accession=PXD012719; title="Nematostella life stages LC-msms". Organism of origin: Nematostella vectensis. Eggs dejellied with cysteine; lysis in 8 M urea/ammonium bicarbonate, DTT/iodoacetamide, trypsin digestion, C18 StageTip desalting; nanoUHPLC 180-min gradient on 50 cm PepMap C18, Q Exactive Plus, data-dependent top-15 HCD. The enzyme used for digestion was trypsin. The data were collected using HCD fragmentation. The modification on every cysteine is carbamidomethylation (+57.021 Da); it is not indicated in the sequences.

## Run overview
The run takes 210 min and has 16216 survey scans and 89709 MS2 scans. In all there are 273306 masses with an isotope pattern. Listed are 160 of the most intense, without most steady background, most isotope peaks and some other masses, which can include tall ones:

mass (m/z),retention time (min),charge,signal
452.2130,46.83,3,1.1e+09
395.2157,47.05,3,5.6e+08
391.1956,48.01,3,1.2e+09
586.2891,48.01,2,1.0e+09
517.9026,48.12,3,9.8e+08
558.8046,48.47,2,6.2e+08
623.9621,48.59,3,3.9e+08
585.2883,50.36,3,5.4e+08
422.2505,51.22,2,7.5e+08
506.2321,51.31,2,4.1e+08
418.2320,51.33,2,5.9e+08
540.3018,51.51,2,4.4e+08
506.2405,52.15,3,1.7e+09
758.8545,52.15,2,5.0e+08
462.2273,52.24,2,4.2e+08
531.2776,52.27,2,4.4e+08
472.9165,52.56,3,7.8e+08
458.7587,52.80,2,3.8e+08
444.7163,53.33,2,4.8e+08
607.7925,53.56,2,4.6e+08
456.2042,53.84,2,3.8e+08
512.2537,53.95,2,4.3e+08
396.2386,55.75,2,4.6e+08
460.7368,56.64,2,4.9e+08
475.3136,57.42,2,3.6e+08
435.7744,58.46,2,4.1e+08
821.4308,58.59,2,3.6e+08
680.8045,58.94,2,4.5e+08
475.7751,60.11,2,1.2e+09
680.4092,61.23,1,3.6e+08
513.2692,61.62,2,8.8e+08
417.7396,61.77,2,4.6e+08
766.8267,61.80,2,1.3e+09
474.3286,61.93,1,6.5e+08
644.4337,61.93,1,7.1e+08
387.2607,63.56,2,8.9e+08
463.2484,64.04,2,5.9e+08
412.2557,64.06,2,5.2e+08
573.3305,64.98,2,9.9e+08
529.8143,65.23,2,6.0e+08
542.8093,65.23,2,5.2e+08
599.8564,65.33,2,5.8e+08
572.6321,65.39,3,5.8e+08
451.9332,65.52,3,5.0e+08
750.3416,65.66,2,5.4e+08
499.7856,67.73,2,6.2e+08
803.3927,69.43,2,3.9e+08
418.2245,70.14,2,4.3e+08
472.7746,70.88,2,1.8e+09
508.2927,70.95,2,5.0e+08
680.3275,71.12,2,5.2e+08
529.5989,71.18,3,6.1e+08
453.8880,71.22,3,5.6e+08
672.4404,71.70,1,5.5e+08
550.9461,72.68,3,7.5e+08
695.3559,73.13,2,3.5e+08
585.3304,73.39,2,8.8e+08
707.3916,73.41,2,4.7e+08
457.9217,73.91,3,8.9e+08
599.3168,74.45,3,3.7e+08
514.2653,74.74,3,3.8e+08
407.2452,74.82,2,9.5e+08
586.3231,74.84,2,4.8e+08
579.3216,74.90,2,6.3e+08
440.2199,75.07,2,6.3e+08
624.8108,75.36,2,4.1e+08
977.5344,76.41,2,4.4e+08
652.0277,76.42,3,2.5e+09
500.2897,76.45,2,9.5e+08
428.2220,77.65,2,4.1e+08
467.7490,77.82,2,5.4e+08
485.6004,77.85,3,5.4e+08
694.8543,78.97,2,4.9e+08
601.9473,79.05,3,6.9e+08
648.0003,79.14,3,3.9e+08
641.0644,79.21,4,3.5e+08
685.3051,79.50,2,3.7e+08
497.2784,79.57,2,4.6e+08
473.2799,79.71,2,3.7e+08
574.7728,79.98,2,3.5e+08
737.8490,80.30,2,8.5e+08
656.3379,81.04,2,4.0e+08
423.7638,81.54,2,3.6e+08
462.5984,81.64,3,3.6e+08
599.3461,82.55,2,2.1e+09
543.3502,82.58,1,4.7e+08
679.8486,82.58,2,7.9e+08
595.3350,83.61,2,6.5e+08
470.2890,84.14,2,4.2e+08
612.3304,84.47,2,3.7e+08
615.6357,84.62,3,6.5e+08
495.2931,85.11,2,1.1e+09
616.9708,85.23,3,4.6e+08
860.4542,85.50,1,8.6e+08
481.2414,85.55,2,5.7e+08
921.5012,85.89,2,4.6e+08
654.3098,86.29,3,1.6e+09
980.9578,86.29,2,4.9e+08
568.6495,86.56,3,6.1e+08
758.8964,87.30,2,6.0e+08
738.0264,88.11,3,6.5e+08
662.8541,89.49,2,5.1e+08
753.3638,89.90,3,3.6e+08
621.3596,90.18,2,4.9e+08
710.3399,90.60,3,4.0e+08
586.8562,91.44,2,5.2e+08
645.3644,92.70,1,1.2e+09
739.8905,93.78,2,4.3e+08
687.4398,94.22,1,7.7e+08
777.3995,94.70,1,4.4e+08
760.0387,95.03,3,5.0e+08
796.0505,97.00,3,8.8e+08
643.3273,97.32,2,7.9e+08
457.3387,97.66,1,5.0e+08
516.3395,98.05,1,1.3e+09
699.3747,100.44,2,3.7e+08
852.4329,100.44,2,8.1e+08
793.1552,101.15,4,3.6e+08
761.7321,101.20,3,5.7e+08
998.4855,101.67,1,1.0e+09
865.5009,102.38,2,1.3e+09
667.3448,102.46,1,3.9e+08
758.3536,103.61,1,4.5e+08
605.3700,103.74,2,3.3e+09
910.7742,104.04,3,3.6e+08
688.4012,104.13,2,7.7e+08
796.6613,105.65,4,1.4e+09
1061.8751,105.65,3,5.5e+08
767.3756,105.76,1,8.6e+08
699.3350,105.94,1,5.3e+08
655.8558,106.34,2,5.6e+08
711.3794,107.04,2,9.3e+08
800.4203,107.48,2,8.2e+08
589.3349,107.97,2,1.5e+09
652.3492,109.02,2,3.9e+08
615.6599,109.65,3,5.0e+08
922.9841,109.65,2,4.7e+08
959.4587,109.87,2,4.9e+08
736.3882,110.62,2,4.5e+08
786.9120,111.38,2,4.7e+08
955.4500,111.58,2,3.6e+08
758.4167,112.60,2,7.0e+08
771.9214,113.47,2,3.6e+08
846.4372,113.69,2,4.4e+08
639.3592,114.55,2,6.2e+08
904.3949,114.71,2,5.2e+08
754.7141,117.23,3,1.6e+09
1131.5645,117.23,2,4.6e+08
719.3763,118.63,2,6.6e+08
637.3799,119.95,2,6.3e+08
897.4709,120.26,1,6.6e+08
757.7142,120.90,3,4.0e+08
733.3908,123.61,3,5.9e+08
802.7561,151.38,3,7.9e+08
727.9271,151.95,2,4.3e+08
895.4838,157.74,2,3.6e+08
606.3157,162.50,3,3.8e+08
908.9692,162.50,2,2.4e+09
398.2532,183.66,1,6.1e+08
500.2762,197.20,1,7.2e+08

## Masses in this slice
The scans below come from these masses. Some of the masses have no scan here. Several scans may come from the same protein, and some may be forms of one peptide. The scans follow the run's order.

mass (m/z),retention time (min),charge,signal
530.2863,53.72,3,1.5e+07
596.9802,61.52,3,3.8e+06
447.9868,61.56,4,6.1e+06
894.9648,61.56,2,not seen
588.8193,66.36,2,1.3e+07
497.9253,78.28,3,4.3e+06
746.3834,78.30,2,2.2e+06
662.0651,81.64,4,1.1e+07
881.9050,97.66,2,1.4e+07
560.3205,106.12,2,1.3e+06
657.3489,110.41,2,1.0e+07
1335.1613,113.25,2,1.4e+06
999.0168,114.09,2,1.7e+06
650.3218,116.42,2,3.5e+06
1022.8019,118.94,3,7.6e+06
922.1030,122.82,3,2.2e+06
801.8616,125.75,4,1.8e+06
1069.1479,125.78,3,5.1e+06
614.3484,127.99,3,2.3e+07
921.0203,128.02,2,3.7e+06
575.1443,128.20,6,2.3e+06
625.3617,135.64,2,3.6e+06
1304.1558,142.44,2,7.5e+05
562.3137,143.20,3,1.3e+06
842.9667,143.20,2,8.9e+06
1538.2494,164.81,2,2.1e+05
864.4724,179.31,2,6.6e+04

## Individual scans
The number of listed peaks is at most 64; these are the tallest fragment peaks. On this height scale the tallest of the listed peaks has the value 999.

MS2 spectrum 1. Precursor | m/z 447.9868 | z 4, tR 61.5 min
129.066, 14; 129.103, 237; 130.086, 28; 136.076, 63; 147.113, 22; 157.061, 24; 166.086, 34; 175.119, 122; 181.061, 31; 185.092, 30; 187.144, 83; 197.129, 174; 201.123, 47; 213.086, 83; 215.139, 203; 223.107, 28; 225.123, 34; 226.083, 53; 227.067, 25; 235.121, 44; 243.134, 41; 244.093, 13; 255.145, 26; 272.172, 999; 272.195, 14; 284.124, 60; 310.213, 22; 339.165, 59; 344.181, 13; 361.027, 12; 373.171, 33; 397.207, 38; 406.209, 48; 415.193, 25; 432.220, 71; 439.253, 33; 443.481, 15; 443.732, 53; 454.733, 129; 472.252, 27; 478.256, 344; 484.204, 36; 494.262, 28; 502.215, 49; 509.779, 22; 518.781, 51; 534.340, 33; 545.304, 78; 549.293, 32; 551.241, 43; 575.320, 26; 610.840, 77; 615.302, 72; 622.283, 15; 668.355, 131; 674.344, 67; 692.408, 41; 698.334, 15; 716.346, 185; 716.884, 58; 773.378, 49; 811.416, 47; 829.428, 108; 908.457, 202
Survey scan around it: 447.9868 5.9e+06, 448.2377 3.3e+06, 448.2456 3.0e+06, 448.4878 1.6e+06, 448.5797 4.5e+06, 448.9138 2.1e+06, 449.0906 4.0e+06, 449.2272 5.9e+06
Peak labels:
175.119 y1 +R
432.220 y3 +QE
545.304 y4 +I
674.344 y5 +E
406.209 y6(2+) +H
908.457 y7 +P
454.733 y7(2+)
518.781 y8(2+) +K
575.320 y9(2+) +L
610.840 y10(2+) +A
668.355 y11(2+) +D
716.884 y12(2+) +P
478.256 y12(3+)
244.093 b2 +QD
415.193 y3-17
509.779 y8-18(2+)
226.083 b2-18
227.067 b2-17
339.165 b3-18
551.241 b5-18
622.283 b6-18
549.293 b10-18(2+)
443.481 parent-18(4+)
443.732 parent-17(4+)
284.124 int PDA
397.207 int LPDA
Interpretation: QDLPDALKPHEIQER
Chance of being right: 99%
Close rivals: none close
Source protein: ADP-ribosylation factor 6 (NEMVEDRAFT_v1g236955, A7S616)

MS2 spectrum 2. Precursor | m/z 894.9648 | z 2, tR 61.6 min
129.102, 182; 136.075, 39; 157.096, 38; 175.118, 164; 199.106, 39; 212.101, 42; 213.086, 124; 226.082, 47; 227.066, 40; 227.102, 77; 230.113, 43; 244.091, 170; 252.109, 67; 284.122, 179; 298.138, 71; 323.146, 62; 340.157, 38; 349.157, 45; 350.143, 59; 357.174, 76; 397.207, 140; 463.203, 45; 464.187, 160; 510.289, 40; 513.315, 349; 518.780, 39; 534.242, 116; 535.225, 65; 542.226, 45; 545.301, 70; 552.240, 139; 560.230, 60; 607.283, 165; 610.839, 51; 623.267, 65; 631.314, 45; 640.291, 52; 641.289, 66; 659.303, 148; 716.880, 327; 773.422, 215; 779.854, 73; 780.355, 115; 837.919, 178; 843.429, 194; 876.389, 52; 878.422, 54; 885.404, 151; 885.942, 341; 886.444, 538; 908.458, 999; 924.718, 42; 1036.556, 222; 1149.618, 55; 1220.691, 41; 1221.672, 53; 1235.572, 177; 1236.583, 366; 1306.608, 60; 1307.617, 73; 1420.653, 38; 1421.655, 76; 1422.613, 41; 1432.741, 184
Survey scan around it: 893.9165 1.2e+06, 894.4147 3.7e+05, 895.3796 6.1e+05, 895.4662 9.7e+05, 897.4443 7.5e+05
Same neutral mass as scan 1, at another charge and at about the same time. Recurring here: that scan's b2, y1, y4, y7, y8(2+), y10(2+) and y12(2+).
Peak labels:
175.118 y1 +R
545.301 y4 +IQE
908.458 y7 +PHE
1036.556 y8 +K
518.780 y8(2+)
1149.618 y9 +L
1220.691 y10 +A
610.839 y10(2+)
1432.741 y12 +PD
716.880 y12(2+)
773.422 y13(2+) +L
244.091 b2 +QD
357.174 b3 +L
640.291 b6 +PDA
226.082 b2-18
227.066 b2-17
623.267 b6-17
886.444 parent-17(2+)
213.086 int PD
284.122 int PDA
397.207 int LPDA
Interpretation: QDLPDALKPHEIQER
Chance of being right: 99%
Close rivals: none close
Source protein: ADP-ribosylation factor 6 (NEMVEDRAFT_v1g236955, A7S616)
Likely also present: QTHNAPAMTLDAEMTR, charge 2, m/z 893.92; its peaks: b2 230.113, y5 607.283, y11 1235.572, y12 1306.608, y13 1420.653

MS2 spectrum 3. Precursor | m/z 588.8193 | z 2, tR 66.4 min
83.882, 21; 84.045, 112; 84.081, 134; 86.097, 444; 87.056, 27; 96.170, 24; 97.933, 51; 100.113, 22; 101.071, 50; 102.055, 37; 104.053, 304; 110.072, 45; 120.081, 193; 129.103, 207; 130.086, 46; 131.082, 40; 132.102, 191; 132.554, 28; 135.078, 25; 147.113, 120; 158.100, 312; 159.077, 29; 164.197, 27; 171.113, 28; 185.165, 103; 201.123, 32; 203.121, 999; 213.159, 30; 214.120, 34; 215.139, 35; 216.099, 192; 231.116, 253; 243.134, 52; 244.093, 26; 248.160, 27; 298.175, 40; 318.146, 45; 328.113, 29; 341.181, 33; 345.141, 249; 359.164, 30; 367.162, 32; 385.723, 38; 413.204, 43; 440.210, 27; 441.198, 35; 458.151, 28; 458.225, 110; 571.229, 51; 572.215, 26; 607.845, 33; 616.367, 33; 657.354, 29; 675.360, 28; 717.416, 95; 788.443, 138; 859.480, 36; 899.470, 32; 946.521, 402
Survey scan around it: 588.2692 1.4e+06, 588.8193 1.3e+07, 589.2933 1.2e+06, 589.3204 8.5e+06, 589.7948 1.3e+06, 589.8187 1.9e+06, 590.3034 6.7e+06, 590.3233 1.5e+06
Peak labels:
147.113 y1 +K
616.367 y5
717.416 y6 +T
788.443 y7 +A
859.480 y8 +A
946.521 y9 +S
231.116 b2 +MV
318.146 b3 +S
129.103 y1-18
130.086 y1-17
385.723 y7-18(2+)
203.121 a2
131.082 int SA-28
159.077 int SA
215.139 int EL-28
216.099 int TN
243.134 int EL
244.093 int NE
345.141 int TNE
458.225 int TNEL
84.045 immonium E-18
84.081 immonium K-17
86.097 immonium L/I
87.056 immonium N
102.055 immonium E
104.053 immonium M
Interpretation: MVSAATNELLK
Chance of being right: 99%
Close rivals: none close
Source protein: ADF-H domain-containing protein (NEMVEDRAFT_v1g227079, A7SDL8)

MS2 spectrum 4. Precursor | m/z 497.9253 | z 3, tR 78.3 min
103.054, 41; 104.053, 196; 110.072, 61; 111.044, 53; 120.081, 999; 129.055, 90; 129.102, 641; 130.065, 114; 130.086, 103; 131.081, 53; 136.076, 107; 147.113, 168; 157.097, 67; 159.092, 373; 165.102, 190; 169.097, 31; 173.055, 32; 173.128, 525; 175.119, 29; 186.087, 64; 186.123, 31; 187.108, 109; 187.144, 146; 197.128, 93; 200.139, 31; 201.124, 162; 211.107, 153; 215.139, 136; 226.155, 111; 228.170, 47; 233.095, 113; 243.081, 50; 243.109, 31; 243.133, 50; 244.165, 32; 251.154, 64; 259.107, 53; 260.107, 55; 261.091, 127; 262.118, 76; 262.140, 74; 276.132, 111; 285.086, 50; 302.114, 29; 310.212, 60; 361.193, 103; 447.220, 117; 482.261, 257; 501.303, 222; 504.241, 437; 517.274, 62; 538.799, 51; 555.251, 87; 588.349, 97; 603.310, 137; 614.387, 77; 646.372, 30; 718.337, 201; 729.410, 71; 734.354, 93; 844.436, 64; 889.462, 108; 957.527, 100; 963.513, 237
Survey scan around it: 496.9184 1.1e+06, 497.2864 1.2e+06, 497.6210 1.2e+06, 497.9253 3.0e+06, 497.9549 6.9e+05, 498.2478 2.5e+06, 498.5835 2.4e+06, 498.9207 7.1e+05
Peak labels:
147.113 y1 +K
262.140 y2 +D
447.220 y4 +GQ
504.241 y5 +G
603.310 y6 +V
718.337 y7 +D
228.170 b2 +VK
588.349 b5 +FNV
889.462 b7 +WD
129.102 y1-18
130.086 y1-17
243.109 int GGQ
120.081 immonium F
159.092 immonium W
Interpretation: VKFNVWDVGGQDK
Chance of being right: 99%
Close rivals: none close
Source protein: ADP-ribosylation factor 6 (NEMVEDRAFT_v1g236955, A7S616)

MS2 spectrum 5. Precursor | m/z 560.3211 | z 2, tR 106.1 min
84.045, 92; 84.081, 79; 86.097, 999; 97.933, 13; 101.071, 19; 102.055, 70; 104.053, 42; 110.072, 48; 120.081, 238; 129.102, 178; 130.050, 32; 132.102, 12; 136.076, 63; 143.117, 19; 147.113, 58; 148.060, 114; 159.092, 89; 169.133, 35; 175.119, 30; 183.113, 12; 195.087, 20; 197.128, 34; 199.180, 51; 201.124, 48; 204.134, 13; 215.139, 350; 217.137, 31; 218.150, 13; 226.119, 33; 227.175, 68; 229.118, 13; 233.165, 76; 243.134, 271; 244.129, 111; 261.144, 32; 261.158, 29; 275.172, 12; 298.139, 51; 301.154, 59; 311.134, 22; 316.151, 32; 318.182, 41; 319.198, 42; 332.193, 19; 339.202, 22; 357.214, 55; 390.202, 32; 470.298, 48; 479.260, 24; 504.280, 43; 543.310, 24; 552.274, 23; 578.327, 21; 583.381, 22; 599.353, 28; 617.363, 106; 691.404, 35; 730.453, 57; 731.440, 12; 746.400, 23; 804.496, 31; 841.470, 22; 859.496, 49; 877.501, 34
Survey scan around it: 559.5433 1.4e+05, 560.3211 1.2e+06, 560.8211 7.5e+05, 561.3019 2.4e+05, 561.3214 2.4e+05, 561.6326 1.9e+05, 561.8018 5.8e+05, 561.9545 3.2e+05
Peak labels:
147.113 y1 +K
261.158 y2 +N
332.193 y3 +A
479.260 y4 +F
578.327 y5 +V
691.404 y6 +L
804.496 y7 +I
316.151 b3 +DSI
859.496 b8
129.102 y1-18
244.129 y2-17
298.139 b3-18
841.470 b8-18
318.182 int VFA
84.081 immonium K-17
86.097 immonium L/I
120.081 immonium F
Interpretation: DSIILVFANK
Chance of being right: 80%
Close rivals: none close
Source protein: ADP-ribosylation factor 6 (NEMVEDRAFT_v1g236955, A7S616), if the peptide is right

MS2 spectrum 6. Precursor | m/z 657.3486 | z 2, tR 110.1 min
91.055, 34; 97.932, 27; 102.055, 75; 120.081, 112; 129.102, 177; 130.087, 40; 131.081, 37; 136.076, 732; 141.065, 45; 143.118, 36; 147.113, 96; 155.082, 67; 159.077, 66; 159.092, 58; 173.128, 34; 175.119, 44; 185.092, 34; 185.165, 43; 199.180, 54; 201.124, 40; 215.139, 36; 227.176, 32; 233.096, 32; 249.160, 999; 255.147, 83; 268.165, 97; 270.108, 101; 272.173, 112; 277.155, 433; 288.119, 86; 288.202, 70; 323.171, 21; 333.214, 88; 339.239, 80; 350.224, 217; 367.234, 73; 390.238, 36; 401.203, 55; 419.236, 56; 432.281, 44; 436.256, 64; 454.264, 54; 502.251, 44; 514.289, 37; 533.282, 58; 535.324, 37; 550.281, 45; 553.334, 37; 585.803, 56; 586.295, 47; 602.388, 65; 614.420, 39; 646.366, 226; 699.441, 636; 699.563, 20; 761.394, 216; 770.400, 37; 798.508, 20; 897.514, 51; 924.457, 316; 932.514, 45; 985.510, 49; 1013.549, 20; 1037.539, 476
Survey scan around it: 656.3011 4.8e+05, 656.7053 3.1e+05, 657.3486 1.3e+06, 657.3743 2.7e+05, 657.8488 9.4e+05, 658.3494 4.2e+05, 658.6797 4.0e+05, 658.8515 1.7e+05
Peak labels:
175.119 y1 +R
272.173 y2 +P
419.236 y3 +F
533.282 y4 +N
646.366 y5 +L
761.394 y6 +D
924.457 y7 +Y
1037.539 y8 +L
277.155 b2 +YI
390.238 b3 +L
255.147 y2-17
249.160 a2
199.180 int IL-28
227.176 int IL
120.081 immonium F
136.076 immonium Y
Interpretation: YILYDLNFPR
Chance of being right: 99%
Close rivals: none close
Source protein: ADF-H domain-containing protein (NEMVEDRAFT_v1g227079, A7SDL8)

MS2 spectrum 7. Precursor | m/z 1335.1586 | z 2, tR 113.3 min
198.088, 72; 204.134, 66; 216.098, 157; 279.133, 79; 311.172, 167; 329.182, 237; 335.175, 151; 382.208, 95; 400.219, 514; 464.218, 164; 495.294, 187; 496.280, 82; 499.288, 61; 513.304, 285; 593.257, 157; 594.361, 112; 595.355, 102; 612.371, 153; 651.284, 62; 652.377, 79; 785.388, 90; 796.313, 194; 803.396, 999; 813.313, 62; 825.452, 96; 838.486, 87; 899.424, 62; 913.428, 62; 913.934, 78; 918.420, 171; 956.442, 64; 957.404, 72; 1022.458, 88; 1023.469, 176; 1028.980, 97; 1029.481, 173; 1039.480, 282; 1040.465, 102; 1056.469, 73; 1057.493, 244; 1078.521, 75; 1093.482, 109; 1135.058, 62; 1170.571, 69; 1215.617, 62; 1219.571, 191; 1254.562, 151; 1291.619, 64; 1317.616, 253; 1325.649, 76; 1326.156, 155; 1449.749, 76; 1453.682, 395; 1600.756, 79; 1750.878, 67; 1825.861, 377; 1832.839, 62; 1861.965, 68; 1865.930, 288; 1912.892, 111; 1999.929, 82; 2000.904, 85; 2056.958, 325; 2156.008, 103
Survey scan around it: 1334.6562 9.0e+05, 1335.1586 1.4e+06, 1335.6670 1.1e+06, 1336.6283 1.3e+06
Peak labels:
204.134 y2 +GK
335.175 y3 +M
464.218 y4 +E
593.257 y5 +E
803.396 y7 +PI
918.420 y8 +D
1219.571 y11 +GMI
1453.682 y13 +PH
1600.756 y14 +F
1825.861 y16 +PQ
913.428 y16(2+)
1912.892 y17 +S
1999.929 y18 +S
2056.958 y19 +G
1028.980 y19(2+)
2156.008 y20 +V
1078.521 y20(2+)
1135.058 y21(2+) +L
1170.571 y22(2+) +A
216.098 b2 +NT
329.182 b3 +I
400.219 b4 +A
513.304 b5 +L
612.371 b6 +V
1449.749 b14
1865.930 b18
785.388 y7-18
198.088 b2-18
311.172 b3-18
382.208 b4-18
495.294 b5-18
496.280 b5-17
594.361 b6-18
825.452 b9-18
1325.649 parent-18(2+)
1326.156 parent-17(2+)
913.934 y16(2+)+i
1029.481 y19(2+)+i
Interpretation: NTIALVGSSPQFPHGMIDPIEEMGK at M+1
Chance of being right: 99%
Close rivals: none close
Source protein: sphinganine-1-phosphate aldolase (NEMVEDRAFT_v1g159899, A7RKY4)

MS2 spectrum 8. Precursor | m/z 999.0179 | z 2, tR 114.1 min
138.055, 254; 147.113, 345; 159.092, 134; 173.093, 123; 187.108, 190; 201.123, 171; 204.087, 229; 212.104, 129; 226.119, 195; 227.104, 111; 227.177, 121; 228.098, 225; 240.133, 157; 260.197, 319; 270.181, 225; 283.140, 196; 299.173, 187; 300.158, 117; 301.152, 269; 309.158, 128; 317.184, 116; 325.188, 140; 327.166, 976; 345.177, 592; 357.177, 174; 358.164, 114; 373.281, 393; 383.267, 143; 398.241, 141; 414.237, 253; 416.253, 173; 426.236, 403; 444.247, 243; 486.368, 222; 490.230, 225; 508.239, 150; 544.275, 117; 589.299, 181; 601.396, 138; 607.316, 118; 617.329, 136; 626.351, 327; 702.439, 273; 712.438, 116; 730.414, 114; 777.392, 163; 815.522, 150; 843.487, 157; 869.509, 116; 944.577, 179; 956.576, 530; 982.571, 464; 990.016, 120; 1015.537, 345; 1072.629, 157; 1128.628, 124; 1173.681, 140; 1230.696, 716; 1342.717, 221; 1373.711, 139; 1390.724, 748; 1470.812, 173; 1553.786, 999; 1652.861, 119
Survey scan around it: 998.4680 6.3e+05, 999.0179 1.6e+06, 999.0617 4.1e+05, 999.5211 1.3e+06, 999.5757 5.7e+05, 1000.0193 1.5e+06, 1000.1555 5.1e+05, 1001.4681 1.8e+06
Peak labels:
147.113 y1 +K
260.197 y2 +I
373.281 y3 +L
486.368 y4 +I
601.396 y5 +D
702.439 y6 +T
815.522 y7 +L
944.577 y8 +E
1072.629 y9 +Q
1173.681 y10 +T
1230.696 y11 +G
1390.724 y12 +C
1553.786 y13 +Y
777.392 y13(2+)
1652.861 y14 +V
187.108 b2 +VS
345.177 b4 +GT
444.247 b5 +V
607.316 b6 +Y
1373.711 y12-17
226.119 b3-18
327.166 b4-18
426.236 b5-18
589.299 b6-18
317.184 a4
416.253 a5
990.016 parent-18(2+)
201.123 int TV
227.177 int IL
Interpretation: VSGTVYCGTQELTDILIK
Chance of being right: 99%
Close rivals: none close
Source protein: sphinganine-1-phosphate aldolase (NEMVEDRAFT_v1g159899, A7RKY4)

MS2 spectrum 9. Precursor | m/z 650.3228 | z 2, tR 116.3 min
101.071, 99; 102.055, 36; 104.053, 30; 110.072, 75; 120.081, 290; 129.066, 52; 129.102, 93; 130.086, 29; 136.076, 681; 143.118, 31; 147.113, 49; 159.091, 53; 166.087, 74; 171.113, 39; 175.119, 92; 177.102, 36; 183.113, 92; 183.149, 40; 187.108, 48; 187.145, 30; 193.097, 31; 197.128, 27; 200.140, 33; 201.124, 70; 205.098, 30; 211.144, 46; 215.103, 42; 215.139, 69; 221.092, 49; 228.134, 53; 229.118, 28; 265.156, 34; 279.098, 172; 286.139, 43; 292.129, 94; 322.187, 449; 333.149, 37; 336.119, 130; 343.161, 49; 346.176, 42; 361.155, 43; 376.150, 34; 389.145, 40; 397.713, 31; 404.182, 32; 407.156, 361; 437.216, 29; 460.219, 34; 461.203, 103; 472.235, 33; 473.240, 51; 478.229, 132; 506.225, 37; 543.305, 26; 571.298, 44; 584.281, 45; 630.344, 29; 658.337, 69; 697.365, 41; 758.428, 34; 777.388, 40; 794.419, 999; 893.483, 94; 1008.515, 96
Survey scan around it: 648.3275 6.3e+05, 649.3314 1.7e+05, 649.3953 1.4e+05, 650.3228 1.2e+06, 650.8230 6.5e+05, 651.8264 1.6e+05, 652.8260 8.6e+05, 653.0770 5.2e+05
Peak labels:
175.119 y1 +R
322.187 y2 +F
437.216 y3 +D
584.281 y4 +F
697.365 y5 +L
794.419 y6 +P
397.713 y6(2+)
893.483 y7 +V
1008.515 y8 +D
129.066 b2 +AG
292.129 b3 +Y
407.156 b4 +D
506.225 b5 +V
777.388 y6-17
389.145 b4-18
101.071 a2
478.229 a5
183.149 int PL-28
187.108 int DV-28
193.097 int GY-28
197.128 int VP
211.144 int PL
215.103 int DV
221.092 int GY
279.098 int YD
336.119 int GYD
473.240 int PLFD
120.081 immonium F
136.076 immonium Y
Interpretation: AGYDVPLFDFR
Chance of being right: 99%
Close rivals: none close
Source protein: sphinganine-1-phosphate aldolase (NEMVEDRAFT_v1g159899, A7RKY4)

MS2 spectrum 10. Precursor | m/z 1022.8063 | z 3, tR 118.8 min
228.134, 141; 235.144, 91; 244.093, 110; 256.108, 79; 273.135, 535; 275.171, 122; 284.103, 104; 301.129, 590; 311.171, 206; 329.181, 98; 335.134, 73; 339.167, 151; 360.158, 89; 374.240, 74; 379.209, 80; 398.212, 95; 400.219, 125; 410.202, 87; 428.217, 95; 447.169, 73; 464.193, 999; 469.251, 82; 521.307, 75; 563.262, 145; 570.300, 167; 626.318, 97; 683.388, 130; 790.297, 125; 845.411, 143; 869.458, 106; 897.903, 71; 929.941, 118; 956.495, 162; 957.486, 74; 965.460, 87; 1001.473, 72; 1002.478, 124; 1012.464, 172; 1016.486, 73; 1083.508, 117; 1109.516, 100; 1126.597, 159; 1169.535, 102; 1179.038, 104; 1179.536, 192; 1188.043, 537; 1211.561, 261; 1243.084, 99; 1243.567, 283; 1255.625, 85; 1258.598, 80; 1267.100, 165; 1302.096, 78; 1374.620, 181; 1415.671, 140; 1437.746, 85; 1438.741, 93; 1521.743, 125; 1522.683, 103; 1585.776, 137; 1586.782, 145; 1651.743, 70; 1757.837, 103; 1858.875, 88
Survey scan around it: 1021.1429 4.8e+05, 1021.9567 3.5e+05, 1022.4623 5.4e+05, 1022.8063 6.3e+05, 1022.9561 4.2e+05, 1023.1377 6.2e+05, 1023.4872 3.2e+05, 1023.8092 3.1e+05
Peak labels:
398.212 y3 +NHK
469.251 y4 +A
570.300 y5 +T
683.388 y6 +L
869.458 y7 +W
956.495 y8 +S
1126.597 y10 +GL
1415.671 y12 +CE
1585.776 y14 +GL
1757.837 y16 +GD
1858.875 y17 +T
929.941 y17(2+)
1188.043 y22(2+)
301.129 b2 +NW
464.193 b3 +Y
563.262 b4 +V
1179.038 y22-18(2+)
1179.536 y22-17(2+)
1243.567 y23-17(2+)
1374.620 y25-17(2+)
284.103 b2-17
447.169 b3-17
273.135 a2
228.134 int VQ
400.219 int LTAN
1586.782 y14+i
Interpretation: NWYVQPSCATTGDGLCEGLSWLTANHK at M+1
Chance of being right: 95%
Close rivals: none close
Source protein: ADP-ribosylation factor 6 (NEMVEDRAFT_v1g236955, A7S616)

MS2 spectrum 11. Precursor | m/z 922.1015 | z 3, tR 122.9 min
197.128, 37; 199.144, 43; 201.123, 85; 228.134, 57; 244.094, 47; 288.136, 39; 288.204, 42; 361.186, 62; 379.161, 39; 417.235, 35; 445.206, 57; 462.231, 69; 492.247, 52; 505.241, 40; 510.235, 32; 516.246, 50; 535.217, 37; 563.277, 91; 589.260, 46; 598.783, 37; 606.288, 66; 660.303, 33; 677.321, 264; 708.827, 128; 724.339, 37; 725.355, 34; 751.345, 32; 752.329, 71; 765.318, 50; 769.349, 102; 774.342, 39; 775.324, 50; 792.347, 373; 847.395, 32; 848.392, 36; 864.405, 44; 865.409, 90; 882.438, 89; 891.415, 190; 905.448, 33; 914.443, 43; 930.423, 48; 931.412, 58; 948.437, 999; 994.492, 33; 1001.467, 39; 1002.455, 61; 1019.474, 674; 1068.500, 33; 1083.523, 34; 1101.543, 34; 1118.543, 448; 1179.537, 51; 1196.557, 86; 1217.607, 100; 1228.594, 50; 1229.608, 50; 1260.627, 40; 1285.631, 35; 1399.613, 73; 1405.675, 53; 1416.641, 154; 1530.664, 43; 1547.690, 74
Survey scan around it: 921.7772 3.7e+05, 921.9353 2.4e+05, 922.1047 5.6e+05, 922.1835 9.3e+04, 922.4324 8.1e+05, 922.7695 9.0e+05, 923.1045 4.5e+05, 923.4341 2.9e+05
Peak labels:
361.186 y3 +GER
462.231 y4 +T
563.277 y5 +T
677.321 y6 +N
792.347 y7 +D
891.415 y8 +V
948.437 y9 +G
1019.474 y10 +A
510.235 y10(2+)
1118.543 y11 +V
1217.607 y12 +V
1405.675 y14 +GM
379.161 b3 +YTN
492.247 b4 +L
606.288 b5 +N
769.349 b6 +Y
882.438 b7 +I
1068.500 b9 +GE
1196.557 b11 +GA
1416.641 b13 +YG
1547.690 b14 +M
445.206 y4-17
774.342 y7-18
775.324 y7-17
930.423 y9-18
931.412 y9-17
1001.467 y10-18
1002.455 y10-17
589.260 b5-17
751.345 b6-18
752.329 b6-17
865.409 b7-17
1179.537 b11-17
1399.613 b13-17
1530.664 b14-17
199.144 int VV
228.134 int NL
244.094 int GEG
288.136 int GMV
505.241 int NLNY
Interpretation: YTNLNYIGEGAYGMVVAGVDNTTGER
Chance of being right: 99%
Close rivals: none close
Source protein: Mitogen-activated protein kinase (NEMVEDRAFT_v1g116697, A7SFQ0)

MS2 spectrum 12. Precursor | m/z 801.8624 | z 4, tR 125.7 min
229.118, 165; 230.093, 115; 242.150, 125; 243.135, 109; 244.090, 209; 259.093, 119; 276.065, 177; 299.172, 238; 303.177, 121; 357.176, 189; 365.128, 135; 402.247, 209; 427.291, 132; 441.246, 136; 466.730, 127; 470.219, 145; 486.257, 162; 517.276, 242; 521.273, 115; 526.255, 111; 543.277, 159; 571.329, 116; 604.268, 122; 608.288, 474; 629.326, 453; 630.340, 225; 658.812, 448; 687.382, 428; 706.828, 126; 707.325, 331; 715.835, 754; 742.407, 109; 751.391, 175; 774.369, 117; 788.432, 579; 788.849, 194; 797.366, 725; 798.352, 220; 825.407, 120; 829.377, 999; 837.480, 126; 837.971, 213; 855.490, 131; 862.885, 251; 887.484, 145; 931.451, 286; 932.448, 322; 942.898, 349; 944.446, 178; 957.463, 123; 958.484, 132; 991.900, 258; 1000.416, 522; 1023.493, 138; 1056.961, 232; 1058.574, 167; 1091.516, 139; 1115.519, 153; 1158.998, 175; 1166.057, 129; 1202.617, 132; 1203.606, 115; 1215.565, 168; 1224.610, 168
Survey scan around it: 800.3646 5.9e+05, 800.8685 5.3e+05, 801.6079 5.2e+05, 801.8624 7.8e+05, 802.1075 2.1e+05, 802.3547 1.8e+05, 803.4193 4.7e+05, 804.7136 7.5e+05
Peak labels:
604.268 y5
829.377 y7 +PQ
957.463 y8 +K
1215.565 y11 +GSN
608.288 y11(2+)
658.812 y12(2+) +T
715.835 y13(2+) +N
797.366 y14(2+) +Y
862.885 y15(2+) +M
942.898 y16(2+) +C
1000.416 y17(2+) +D
1056.961 y18(2+) +L
1158.998 y20(2+) +GF
543.277 b5
944.446 b9
1091.516 b10 +F
706.828 y13-18(2+)
707.325 y13-17(2+)
788.849 y14-17(2+)
991.900 y17-17(2+)
526.255 b5-17
229.118 int LD
243.135 int EL
244.090 int NE
276.065 int DC
357.176 int NEL
365.128 int CGF
Interpretation: SIVNELACGFLDCMYNTGSNKPQENGRE at M+1
Chance of being right: 99%
Close rivals: none close
Source protein: sphinganine-1-phosphate aldolase (NEMVEDRAFT_v1g159899, A7RKY4)

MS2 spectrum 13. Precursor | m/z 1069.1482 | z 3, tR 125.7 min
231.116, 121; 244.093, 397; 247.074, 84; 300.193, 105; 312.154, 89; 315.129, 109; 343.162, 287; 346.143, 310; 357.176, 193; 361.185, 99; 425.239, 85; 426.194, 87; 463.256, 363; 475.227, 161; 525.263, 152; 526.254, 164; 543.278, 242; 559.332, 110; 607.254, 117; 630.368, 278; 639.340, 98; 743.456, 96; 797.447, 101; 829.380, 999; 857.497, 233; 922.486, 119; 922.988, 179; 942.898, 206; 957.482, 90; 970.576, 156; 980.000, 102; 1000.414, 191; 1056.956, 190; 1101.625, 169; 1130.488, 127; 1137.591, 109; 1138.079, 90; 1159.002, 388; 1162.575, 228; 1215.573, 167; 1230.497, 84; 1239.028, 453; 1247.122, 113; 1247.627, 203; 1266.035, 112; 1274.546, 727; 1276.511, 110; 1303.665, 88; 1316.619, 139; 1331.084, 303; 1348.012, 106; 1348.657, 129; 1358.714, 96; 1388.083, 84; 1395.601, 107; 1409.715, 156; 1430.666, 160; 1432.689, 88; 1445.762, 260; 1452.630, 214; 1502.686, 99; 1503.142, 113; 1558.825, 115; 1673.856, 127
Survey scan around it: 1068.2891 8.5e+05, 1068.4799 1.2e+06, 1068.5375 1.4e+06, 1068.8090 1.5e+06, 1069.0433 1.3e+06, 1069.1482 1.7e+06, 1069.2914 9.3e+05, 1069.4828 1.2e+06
Peak labels:
361.185 y3 +GRE
475.227 y4 +N
829.380 y7 +PQE
957.482 y8 +K
1215.573 y11 +GSN
1316.619 y12 +T
1430.666 y13 +N
942.898 y16(2+) +CMY
1000.414 y17(2+) +D
1056.956 y18(2+) +L
1130.488 y19(2+) +F
1159.002 y20(2+) +G
1239.028 y21(2+) +C
1274.546 y22(2+) +A
1331.084 y23(2+) +L
1395.601 y24(2+) +E
1452.630 y25(2+) +N
300.193 b3 +SIV
543.278 b5 +NE
1230.497 y21-17(2+)
1266.035 y22-17(2+)
525.263 b5-18
526.254 b5-17
639.340 b6-17
244.093 int NE
343.162 int VNE
357.176 int NEL
Interpretation: SIVNELACGFLDCMYNTGSNKPQENGRE at M+2
Chance of being right: 99%
Close rivals: none close
Source protein: sphinganine-1-phosphate aldolase (NEMVEDRAFT_v1g159899, A7RKY4)

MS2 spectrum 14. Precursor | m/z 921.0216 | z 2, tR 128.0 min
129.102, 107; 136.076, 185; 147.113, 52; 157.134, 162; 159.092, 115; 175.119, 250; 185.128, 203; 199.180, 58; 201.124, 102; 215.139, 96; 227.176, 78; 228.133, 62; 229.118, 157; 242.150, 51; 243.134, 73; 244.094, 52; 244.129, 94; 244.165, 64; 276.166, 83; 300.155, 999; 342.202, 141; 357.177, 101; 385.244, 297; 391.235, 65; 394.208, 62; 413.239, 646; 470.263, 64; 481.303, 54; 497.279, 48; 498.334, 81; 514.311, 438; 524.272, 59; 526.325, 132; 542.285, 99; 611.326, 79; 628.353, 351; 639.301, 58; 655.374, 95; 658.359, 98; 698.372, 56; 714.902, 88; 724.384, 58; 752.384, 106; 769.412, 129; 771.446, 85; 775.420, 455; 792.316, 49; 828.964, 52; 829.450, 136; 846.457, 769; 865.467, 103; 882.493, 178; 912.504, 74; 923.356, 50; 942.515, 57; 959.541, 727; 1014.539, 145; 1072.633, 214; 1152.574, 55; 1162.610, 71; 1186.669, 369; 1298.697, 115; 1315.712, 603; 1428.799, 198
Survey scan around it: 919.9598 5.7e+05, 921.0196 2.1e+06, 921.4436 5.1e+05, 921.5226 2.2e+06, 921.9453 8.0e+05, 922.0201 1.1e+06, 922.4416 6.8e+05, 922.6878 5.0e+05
Peak labels:
175.119 y1 +R
514.311 y4 +PNK
628.353 y5 +N
775.420 y6 +F
846.457 y7 +A
959.541 y8 +L
1072.633 y9 +L
1186.669 y10 +N
1315.712 y11 +E
658.359 y11(2+)
1428.799 y12 +I
714.902 y12(2+)
771.446 y13(2+) +L
828.964 y14(2+) +D
185.128 b2 +AL
300.155 b3 +D
413.239 b4 +L
526.325 b5 +I
655.374 b6 +E
769.412 b7 +N
882.493 b8 +L
497.279 y4-17
611.326 y5-17
942.515 y8-17
1298.697 y11-17
752.384 b7-17
865.467 b8-17
157.134 a2
385.244 a4
912.504 parent-17(2+)
199.180 int LI-28
201.124 int LD-28
215.139 int IE-28
227.176 int LI
228.133 int NL
229.118 int LD
243.134 int IE
244.094 int EN
342.202 int LDL
357.177 int IEN
470.263 int LIEN
Interpretation: ALDLIENLLAFNPNKR
Chance of being right: 99%
Close rivals: none close
Source protein: Mitogen-activated protein kinase (NEMVEDRAFT_v1g116697, A7SFQ0)

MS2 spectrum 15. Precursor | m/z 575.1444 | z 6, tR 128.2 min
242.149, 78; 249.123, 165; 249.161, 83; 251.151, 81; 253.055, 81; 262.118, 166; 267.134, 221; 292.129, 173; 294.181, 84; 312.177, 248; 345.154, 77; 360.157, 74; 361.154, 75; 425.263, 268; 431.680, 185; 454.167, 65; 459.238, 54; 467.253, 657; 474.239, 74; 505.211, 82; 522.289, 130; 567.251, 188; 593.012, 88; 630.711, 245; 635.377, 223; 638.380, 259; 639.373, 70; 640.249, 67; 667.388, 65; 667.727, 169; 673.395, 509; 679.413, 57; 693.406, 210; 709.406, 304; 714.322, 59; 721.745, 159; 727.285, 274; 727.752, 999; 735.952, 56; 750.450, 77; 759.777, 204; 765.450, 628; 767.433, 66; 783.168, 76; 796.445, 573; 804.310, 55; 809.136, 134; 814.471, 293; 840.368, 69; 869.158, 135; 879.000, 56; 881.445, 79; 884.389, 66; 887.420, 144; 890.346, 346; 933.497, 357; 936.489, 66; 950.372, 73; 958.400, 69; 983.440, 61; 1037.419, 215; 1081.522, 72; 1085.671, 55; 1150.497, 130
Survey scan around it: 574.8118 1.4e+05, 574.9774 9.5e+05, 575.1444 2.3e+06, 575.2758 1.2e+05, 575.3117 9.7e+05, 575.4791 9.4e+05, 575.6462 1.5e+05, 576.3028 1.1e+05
Peak labels:
312.177 y2 +HR
425.263 y3 +L
638.380 y5 +NV
709.406 y6 +A
796.445 y7 +S
933.497 y8 +H
467.253 y8(2+)
593.012 y15(3+)
630.711 y16(3+) +I
673.395 y17(3+) +Q
727.752 y18(3+) +Y
765.450 y19(3+) +L
814.471 y20(3+) +F
567.251 b5
840.368 b7 +IC
1150.497 b9 +YF
242.149 int QI
251.151 int HI
292.129 int YQ
454.167 int SNDH
Interpretation: LSNDHICYFLYQILRGLKYIHSANVLHR at M+2
Chance of being right: 98%
Close rivals: none close
Source protein: Mitogen-activated protein kinase (NEMVEDRAFT_v1g116697, A7SFQ0)

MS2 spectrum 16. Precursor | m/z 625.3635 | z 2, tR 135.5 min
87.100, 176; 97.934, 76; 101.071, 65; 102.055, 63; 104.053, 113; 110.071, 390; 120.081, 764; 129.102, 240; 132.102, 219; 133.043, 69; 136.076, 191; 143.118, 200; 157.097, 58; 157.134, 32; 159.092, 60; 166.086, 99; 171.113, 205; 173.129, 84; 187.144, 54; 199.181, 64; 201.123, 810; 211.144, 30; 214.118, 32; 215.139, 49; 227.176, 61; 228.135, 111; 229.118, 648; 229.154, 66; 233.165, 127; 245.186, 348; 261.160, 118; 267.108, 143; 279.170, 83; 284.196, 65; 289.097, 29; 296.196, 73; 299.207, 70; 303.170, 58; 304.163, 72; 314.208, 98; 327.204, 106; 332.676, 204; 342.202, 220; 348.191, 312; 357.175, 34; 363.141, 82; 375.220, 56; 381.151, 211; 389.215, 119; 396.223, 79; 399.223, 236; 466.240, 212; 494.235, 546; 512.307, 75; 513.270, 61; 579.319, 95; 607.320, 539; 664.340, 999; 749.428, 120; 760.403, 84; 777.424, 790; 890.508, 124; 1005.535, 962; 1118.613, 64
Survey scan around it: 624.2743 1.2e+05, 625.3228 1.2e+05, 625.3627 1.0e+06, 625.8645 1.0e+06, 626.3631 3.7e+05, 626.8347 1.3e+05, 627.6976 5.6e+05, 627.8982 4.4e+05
Peak labels:
132.102 y1 +I
245.186 y2 +I
267.108 b2 +HE
381.151 b3 +N
494.235 b4 +I
607.320 b5 +I
304.163 b5(2+)
664.340 b6 +G
332.676 b6(2+)
777.424 b7 +I
389.215 b7(2+)
890.508 b8 +L
1005.535 b9 +D
1118.613 b10 +I
227.176 y2-18
342.202 y3-18
363.141 b3-18
760.403 b7-17
466.240 a4
749.428 a7
143.118 int IG-28
171.113 int IG
201.123 int LD-28
228.135 int NI
229.118 int LD
284.196 int IIG
357.175 int ENI
399.223 int GILD
102.055 immonium E
110.071 immonium H
Interpretation: HENIIGILDII
Chance of being right: 99%
Close rivals: none close
Source protein: Mitogen-activated protein kinase (NEMVEDRAFT_v1g116697, A7SFQ0)

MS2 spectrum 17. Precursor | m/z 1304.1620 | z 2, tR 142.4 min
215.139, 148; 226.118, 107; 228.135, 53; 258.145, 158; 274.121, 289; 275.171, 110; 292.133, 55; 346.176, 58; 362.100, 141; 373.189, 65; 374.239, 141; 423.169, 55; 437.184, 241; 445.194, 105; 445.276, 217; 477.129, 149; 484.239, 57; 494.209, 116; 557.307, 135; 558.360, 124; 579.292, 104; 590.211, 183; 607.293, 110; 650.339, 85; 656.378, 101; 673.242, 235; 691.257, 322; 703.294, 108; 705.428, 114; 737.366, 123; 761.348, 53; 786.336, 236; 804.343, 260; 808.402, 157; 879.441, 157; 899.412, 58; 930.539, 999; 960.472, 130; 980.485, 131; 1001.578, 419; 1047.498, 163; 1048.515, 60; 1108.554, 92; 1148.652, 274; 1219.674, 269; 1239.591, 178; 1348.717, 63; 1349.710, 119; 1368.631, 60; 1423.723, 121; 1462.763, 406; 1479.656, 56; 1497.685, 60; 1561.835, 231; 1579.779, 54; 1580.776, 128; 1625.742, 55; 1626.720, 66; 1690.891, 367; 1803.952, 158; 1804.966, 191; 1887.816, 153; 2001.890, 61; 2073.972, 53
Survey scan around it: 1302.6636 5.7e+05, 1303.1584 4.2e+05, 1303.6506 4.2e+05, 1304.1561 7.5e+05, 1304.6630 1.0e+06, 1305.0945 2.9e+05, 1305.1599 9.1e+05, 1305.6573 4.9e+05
Peak labels:
275.171 y2 +QK
374.239 y3 +V
445.276 y4 +A
558.360 y5 +L
705.428 y6 +F
930.539 y8 +PQ
1001.578 y9 +A
1148.652 y10 +F
1219.674 y11 +A
1348.717 y12 +E
1462.763 y13 +N
1561.835 y14 +V
1690.891 y15 +E
1803.952 y16 +I
215.139 b2 +TL
445.194 b4 +DD
691.257 b6 +MD
804.343 b7 +I
258.145 y2-17
786.336 b7-18
899.412 b8-18
226.118 int PQ
228.135 int VQ
362.100 int DDM
373.189 int PQF
477.129 int DDMD
557.307 int PQFLA
656.378 int PQFLAV
1804.966 y16+i
Interpretation: TLDDMDIIEVNEAFAPQFLAVQK
Chance of being right: 90%
Close rivals: none close
Source protein: Uncharacterized protein (NEMVEDRAFT_v1g188937, A7SEN0)

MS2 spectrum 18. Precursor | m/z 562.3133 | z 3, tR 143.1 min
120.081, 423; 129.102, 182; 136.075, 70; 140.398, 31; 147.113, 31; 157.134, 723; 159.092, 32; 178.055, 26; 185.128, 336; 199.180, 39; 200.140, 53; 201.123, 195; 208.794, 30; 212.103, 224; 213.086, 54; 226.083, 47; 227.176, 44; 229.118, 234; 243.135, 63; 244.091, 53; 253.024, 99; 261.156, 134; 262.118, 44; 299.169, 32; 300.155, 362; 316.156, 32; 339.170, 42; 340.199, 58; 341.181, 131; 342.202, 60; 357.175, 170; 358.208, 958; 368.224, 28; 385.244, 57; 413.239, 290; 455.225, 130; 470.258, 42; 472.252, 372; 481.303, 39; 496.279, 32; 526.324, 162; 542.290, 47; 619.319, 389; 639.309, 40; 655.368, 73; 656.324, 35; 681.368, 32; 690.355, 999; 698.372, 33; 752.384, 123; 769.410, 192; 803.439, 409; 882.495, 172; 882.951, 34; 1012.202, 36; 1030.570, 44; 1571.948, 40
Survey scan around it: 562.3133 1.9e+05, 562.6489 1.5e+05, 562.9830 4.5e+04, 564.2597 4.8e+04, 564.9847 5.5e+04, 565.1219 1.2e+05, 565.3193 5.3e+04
Compared with scan 14, this peptide measures about 156.11 Da lighter. Shared peaks include that scan's b2, b3, b4, b5, b6, b7 and b8. Moved by the same mass: scan 14's y4 to 358.208 (y3 here), y5 to 472.252 (y4 here), y6 to 619.319 (y5 here), y7 to 690.355 (y6 here), y8 to 803.439 (y7 here).
Peak labels:
147.113 y1 +K
261.156 y2 +N
358.208 y3 +P
472.252 y4 +N
619.319 y5 +F
690.355 y6 +A
803.439 y7 +L
1030.570 y9 +NL
185.128 b2 +AL
300.155 b3 +D
413.239 b4 +L
526.324 b5 +I
655.368 b6 +E
769.410 b7 +N
882.495 b8 +L
129.102 y1-18
340.199 y3-18
341.181 y3-17
455.225 y4-17
752.384 b7-17
157.134 a2
385.244 a4
199.180 int LI-28
201.123 int LD-28
212.103 int NP
226.083 int EN-18
227.176 int LI
229.118 int LD
243.135 int IE
244.091 int EN
262.118 int FN
342.202 int LDL
357.175 int IEN
470.258 int LIEN
120.081 immonium F
Interpretation: ALDLIENLLAFNPNK
Chance of being right: 99%
Close rivals: none close
Source protein: Mitogen-activated protein kinase (NEMVEDRAFT_v1g116697, A7SFQ0)

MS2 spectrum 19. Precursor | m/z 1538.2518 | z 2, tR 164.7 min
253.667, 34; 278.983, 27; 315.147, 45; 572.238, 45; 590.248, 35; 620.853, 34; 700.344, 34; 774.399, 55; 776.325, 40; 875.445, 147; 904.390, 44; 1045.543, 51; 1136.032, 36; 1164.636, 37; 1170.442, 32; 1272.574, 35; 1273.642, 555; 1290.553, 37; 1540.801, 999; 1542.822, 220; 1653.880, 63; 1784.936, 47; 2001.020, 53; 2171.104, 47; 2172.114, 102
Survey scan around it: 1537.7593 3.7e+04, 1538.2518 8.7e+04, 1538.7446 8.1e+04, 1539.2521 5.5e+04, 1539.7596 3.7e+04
Peak labels:
774.399 y7
875.445 y8 +T
1045.543 y10 +GI
1273.642 y12 +PM
1540.801 y15 +PGL
1653.880 y16 +L
1784.936 y17 +M
2001.020 y19 +TD
2171.104 y21 +GL
590.248 b5
776.325 b6 +W
904.390 b7 +Q
1290.553 b11
572.238 b5-18
315.147 int WQ
2172.114 y21+i
Interpretation: MEDTLWQGLTDMLPGLPMGITAENLAEK at M+1
Chance of being right: 90%
Close rivals: none close
Source protein: Uncharacterized protein (NEMVEDRAFT_v1g188937, A7SEN0)

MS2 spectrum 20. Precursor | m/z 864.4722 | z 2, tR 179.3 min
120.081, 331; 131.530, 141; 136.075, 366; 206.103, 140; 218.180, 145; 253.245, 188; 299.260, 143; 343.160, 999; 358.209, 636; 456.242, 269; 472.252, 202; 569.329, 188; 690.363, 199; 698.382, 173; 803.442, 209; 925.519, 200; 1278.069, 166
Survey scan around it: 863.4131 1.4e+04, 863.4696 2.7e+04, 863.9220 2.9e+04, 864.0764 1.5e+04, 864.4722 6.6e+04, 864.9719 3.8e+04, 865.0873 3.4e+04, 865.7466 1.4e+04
Compared with scan 18, this peptide measures about 43.01 Da heavier. Shared peaks include scan 18's y3, y4, y6 and y7. Moved by the same mass: that scan's b3 to 343.160, b4 to 456.242, b5 to 569.329, b6 to 698.382.
Peak labels:
358.209 y3 +PNK
472.252 y4 +N
690.363 y6 +AF
803.442 y7 +L
343.160 b3 +(+43.01)-ALD
456.242 b4 +L
569.329 b5 +I
698.382 b6 +E
120.081 immonium F
Interpretation: (+43.01)-ALDLIENLLAFNPNK
Chance of being right: 90%
Close rivals: none close
Source protein: Mitogen-activated protein kinase (NEMVEDRAFT_v1g116697, A7SFQ0)

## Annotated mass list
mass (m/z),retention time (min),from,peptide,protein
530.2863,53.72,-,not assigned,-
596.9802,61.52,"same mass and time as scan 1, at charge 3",QDLPDALKPHEIQER,ADP-ribosylation factor 6 (A7S616)
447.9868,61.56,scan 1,QDLPDALKPHEIQER,ADP-ribosylation factor 6 (A7S616)
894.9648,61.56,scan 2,QDLPDALKPHEIQER,ADP-ribosylation factor 6 (A7S616)
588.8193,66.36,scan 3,MVSAATNELLK,ADF-H domain-containing protein (A7SDL8)
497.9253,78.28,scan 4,VKFNVWDVGGQDK,ADP-ribosylation factor 6 (A7S616)
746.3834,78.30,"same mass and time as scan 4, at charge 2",VKFNVWDVGGQDK,ADP-ribosylation factor 6 (A7S616)
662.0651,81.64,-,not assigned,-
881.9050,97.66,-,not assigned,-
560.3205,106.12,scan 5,DSIILVFANK (uncertain),"ADP-ribosylation factor 6 (A7S616), if the peptide is right"
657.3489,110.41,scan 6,YILYDLNFPR,ADF-H domain-containing protein (A7SDL8)
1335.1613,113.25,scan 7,NTIALVGSSPQFPHGMIDPIEEMGK at M+1,sphinganine-1-phosphate aldolase (A7RKY4)
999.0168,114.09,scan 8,VSGTVYCGTQELTDILIK,sphinganine-1-phosphate aldolase (A7RKY4)
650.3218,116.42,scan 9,AGYDVPLFDFR,sphinganine-1-phosphate aldolase (A7RKY4)
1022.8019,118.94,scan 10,NWYVQPSCATTGDGLCEGLSWLTANHK at M+1,ADP-ribosylation factor 6 (A7S616)
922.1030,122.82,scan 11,YTNLNYIGEGAYGMVVAGVDNTTGER,Mitogen-activated protein kinase (A7SFQ0)
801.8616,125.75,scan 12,SIVNELACGFLDCMYNTGSNKPQENGRE at M+1,sphinganine-1-phosphate aldolase (A7RKY4)
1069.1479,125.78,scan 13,SIVNELACGFLDCMYNTGSNKPQENGRE at M+2,sphinganine-1-phosphate aldolase (A7RKY4)
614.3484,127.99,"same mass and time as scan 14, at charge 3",ALDLIENLLAFNPNKR,Mitogen-activated protein kinase (A7SFQ0)
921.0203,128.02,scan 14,ALDLIENLLAFNPNKR,Mitogen-activated protein kinase (A7SFQ0)
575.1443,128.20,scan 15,LSNDHICYFLYQILRGLKYIHSANVLHR at M+2,Mitogen-activated protein kinase (A7SFQ0)
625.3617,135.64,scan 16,HENIIGILDII,Mitogen-activated protein kinase (A7SFQ0)
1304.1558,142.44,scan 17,TLDDMDIIEVNEAFAPQFLAVQK,Uncharacterized protein (A7SEN0)
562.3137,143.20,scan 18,ALDLIENLLAFNPNK,Mitogen-activated protein kinase (A7SFQ0)
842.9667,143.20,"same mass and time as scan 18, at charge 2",ALDLIENLLAFNPNK,Mitogen-activated protein kinase (A7SFQ0)
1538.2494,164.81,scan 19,MEDTLWQGLTDMLPGLPMGITAENLAEK at M+1,Uncharacterized protein (A7SEN0)
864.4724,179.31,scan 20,(+43.01)-ALDLIENLLAFNPNK,Mitogen-activated protein kinase (A7SFQ0)

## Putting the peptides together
- Scans 1, 2, 4 and 10: 3 peptides of ADP-ribosylation factor 6 (NEMVEDRAFT_v1g236955, A7S616). These scans cover residues 57-69, 124-138 and 148-174 of its 175 residues. Scan 5 may belong here too.
- Scans 3 and 6: 2 peptides of ADF-H domain-containing protein (NEMVEDRAFT_v1g227079, A7SDL8). These scans cover residues 75-84 and 109-119 of its 149 residues.
- Scans 7, 8, 9, 12 and 13: 4 peptides of sphinganine-1-phosphate aldolase (NEMVEDRAFT_v1g159899, A7RKY4). These scans cover residues 167-184, 301-325, 351-361 and 557-584 of its 584 residues.
- Scans 11, 14, 15, 16, 18 and 20: 5 peptides of Mitogen-activated protein kinase (NEMVEDRAFT_v1g116697, A7SFQ0). These scans cover residues 21-46, 76-86, 117-144 and 282-297 of its 347 residues.
- Scans 17 and 19: 2 peptides of Uncharacterized protein (NEMVEDRAFT_v1g188937, A7SEN0). These scans cover residues 144-171 and 310-332 of its 397 residues.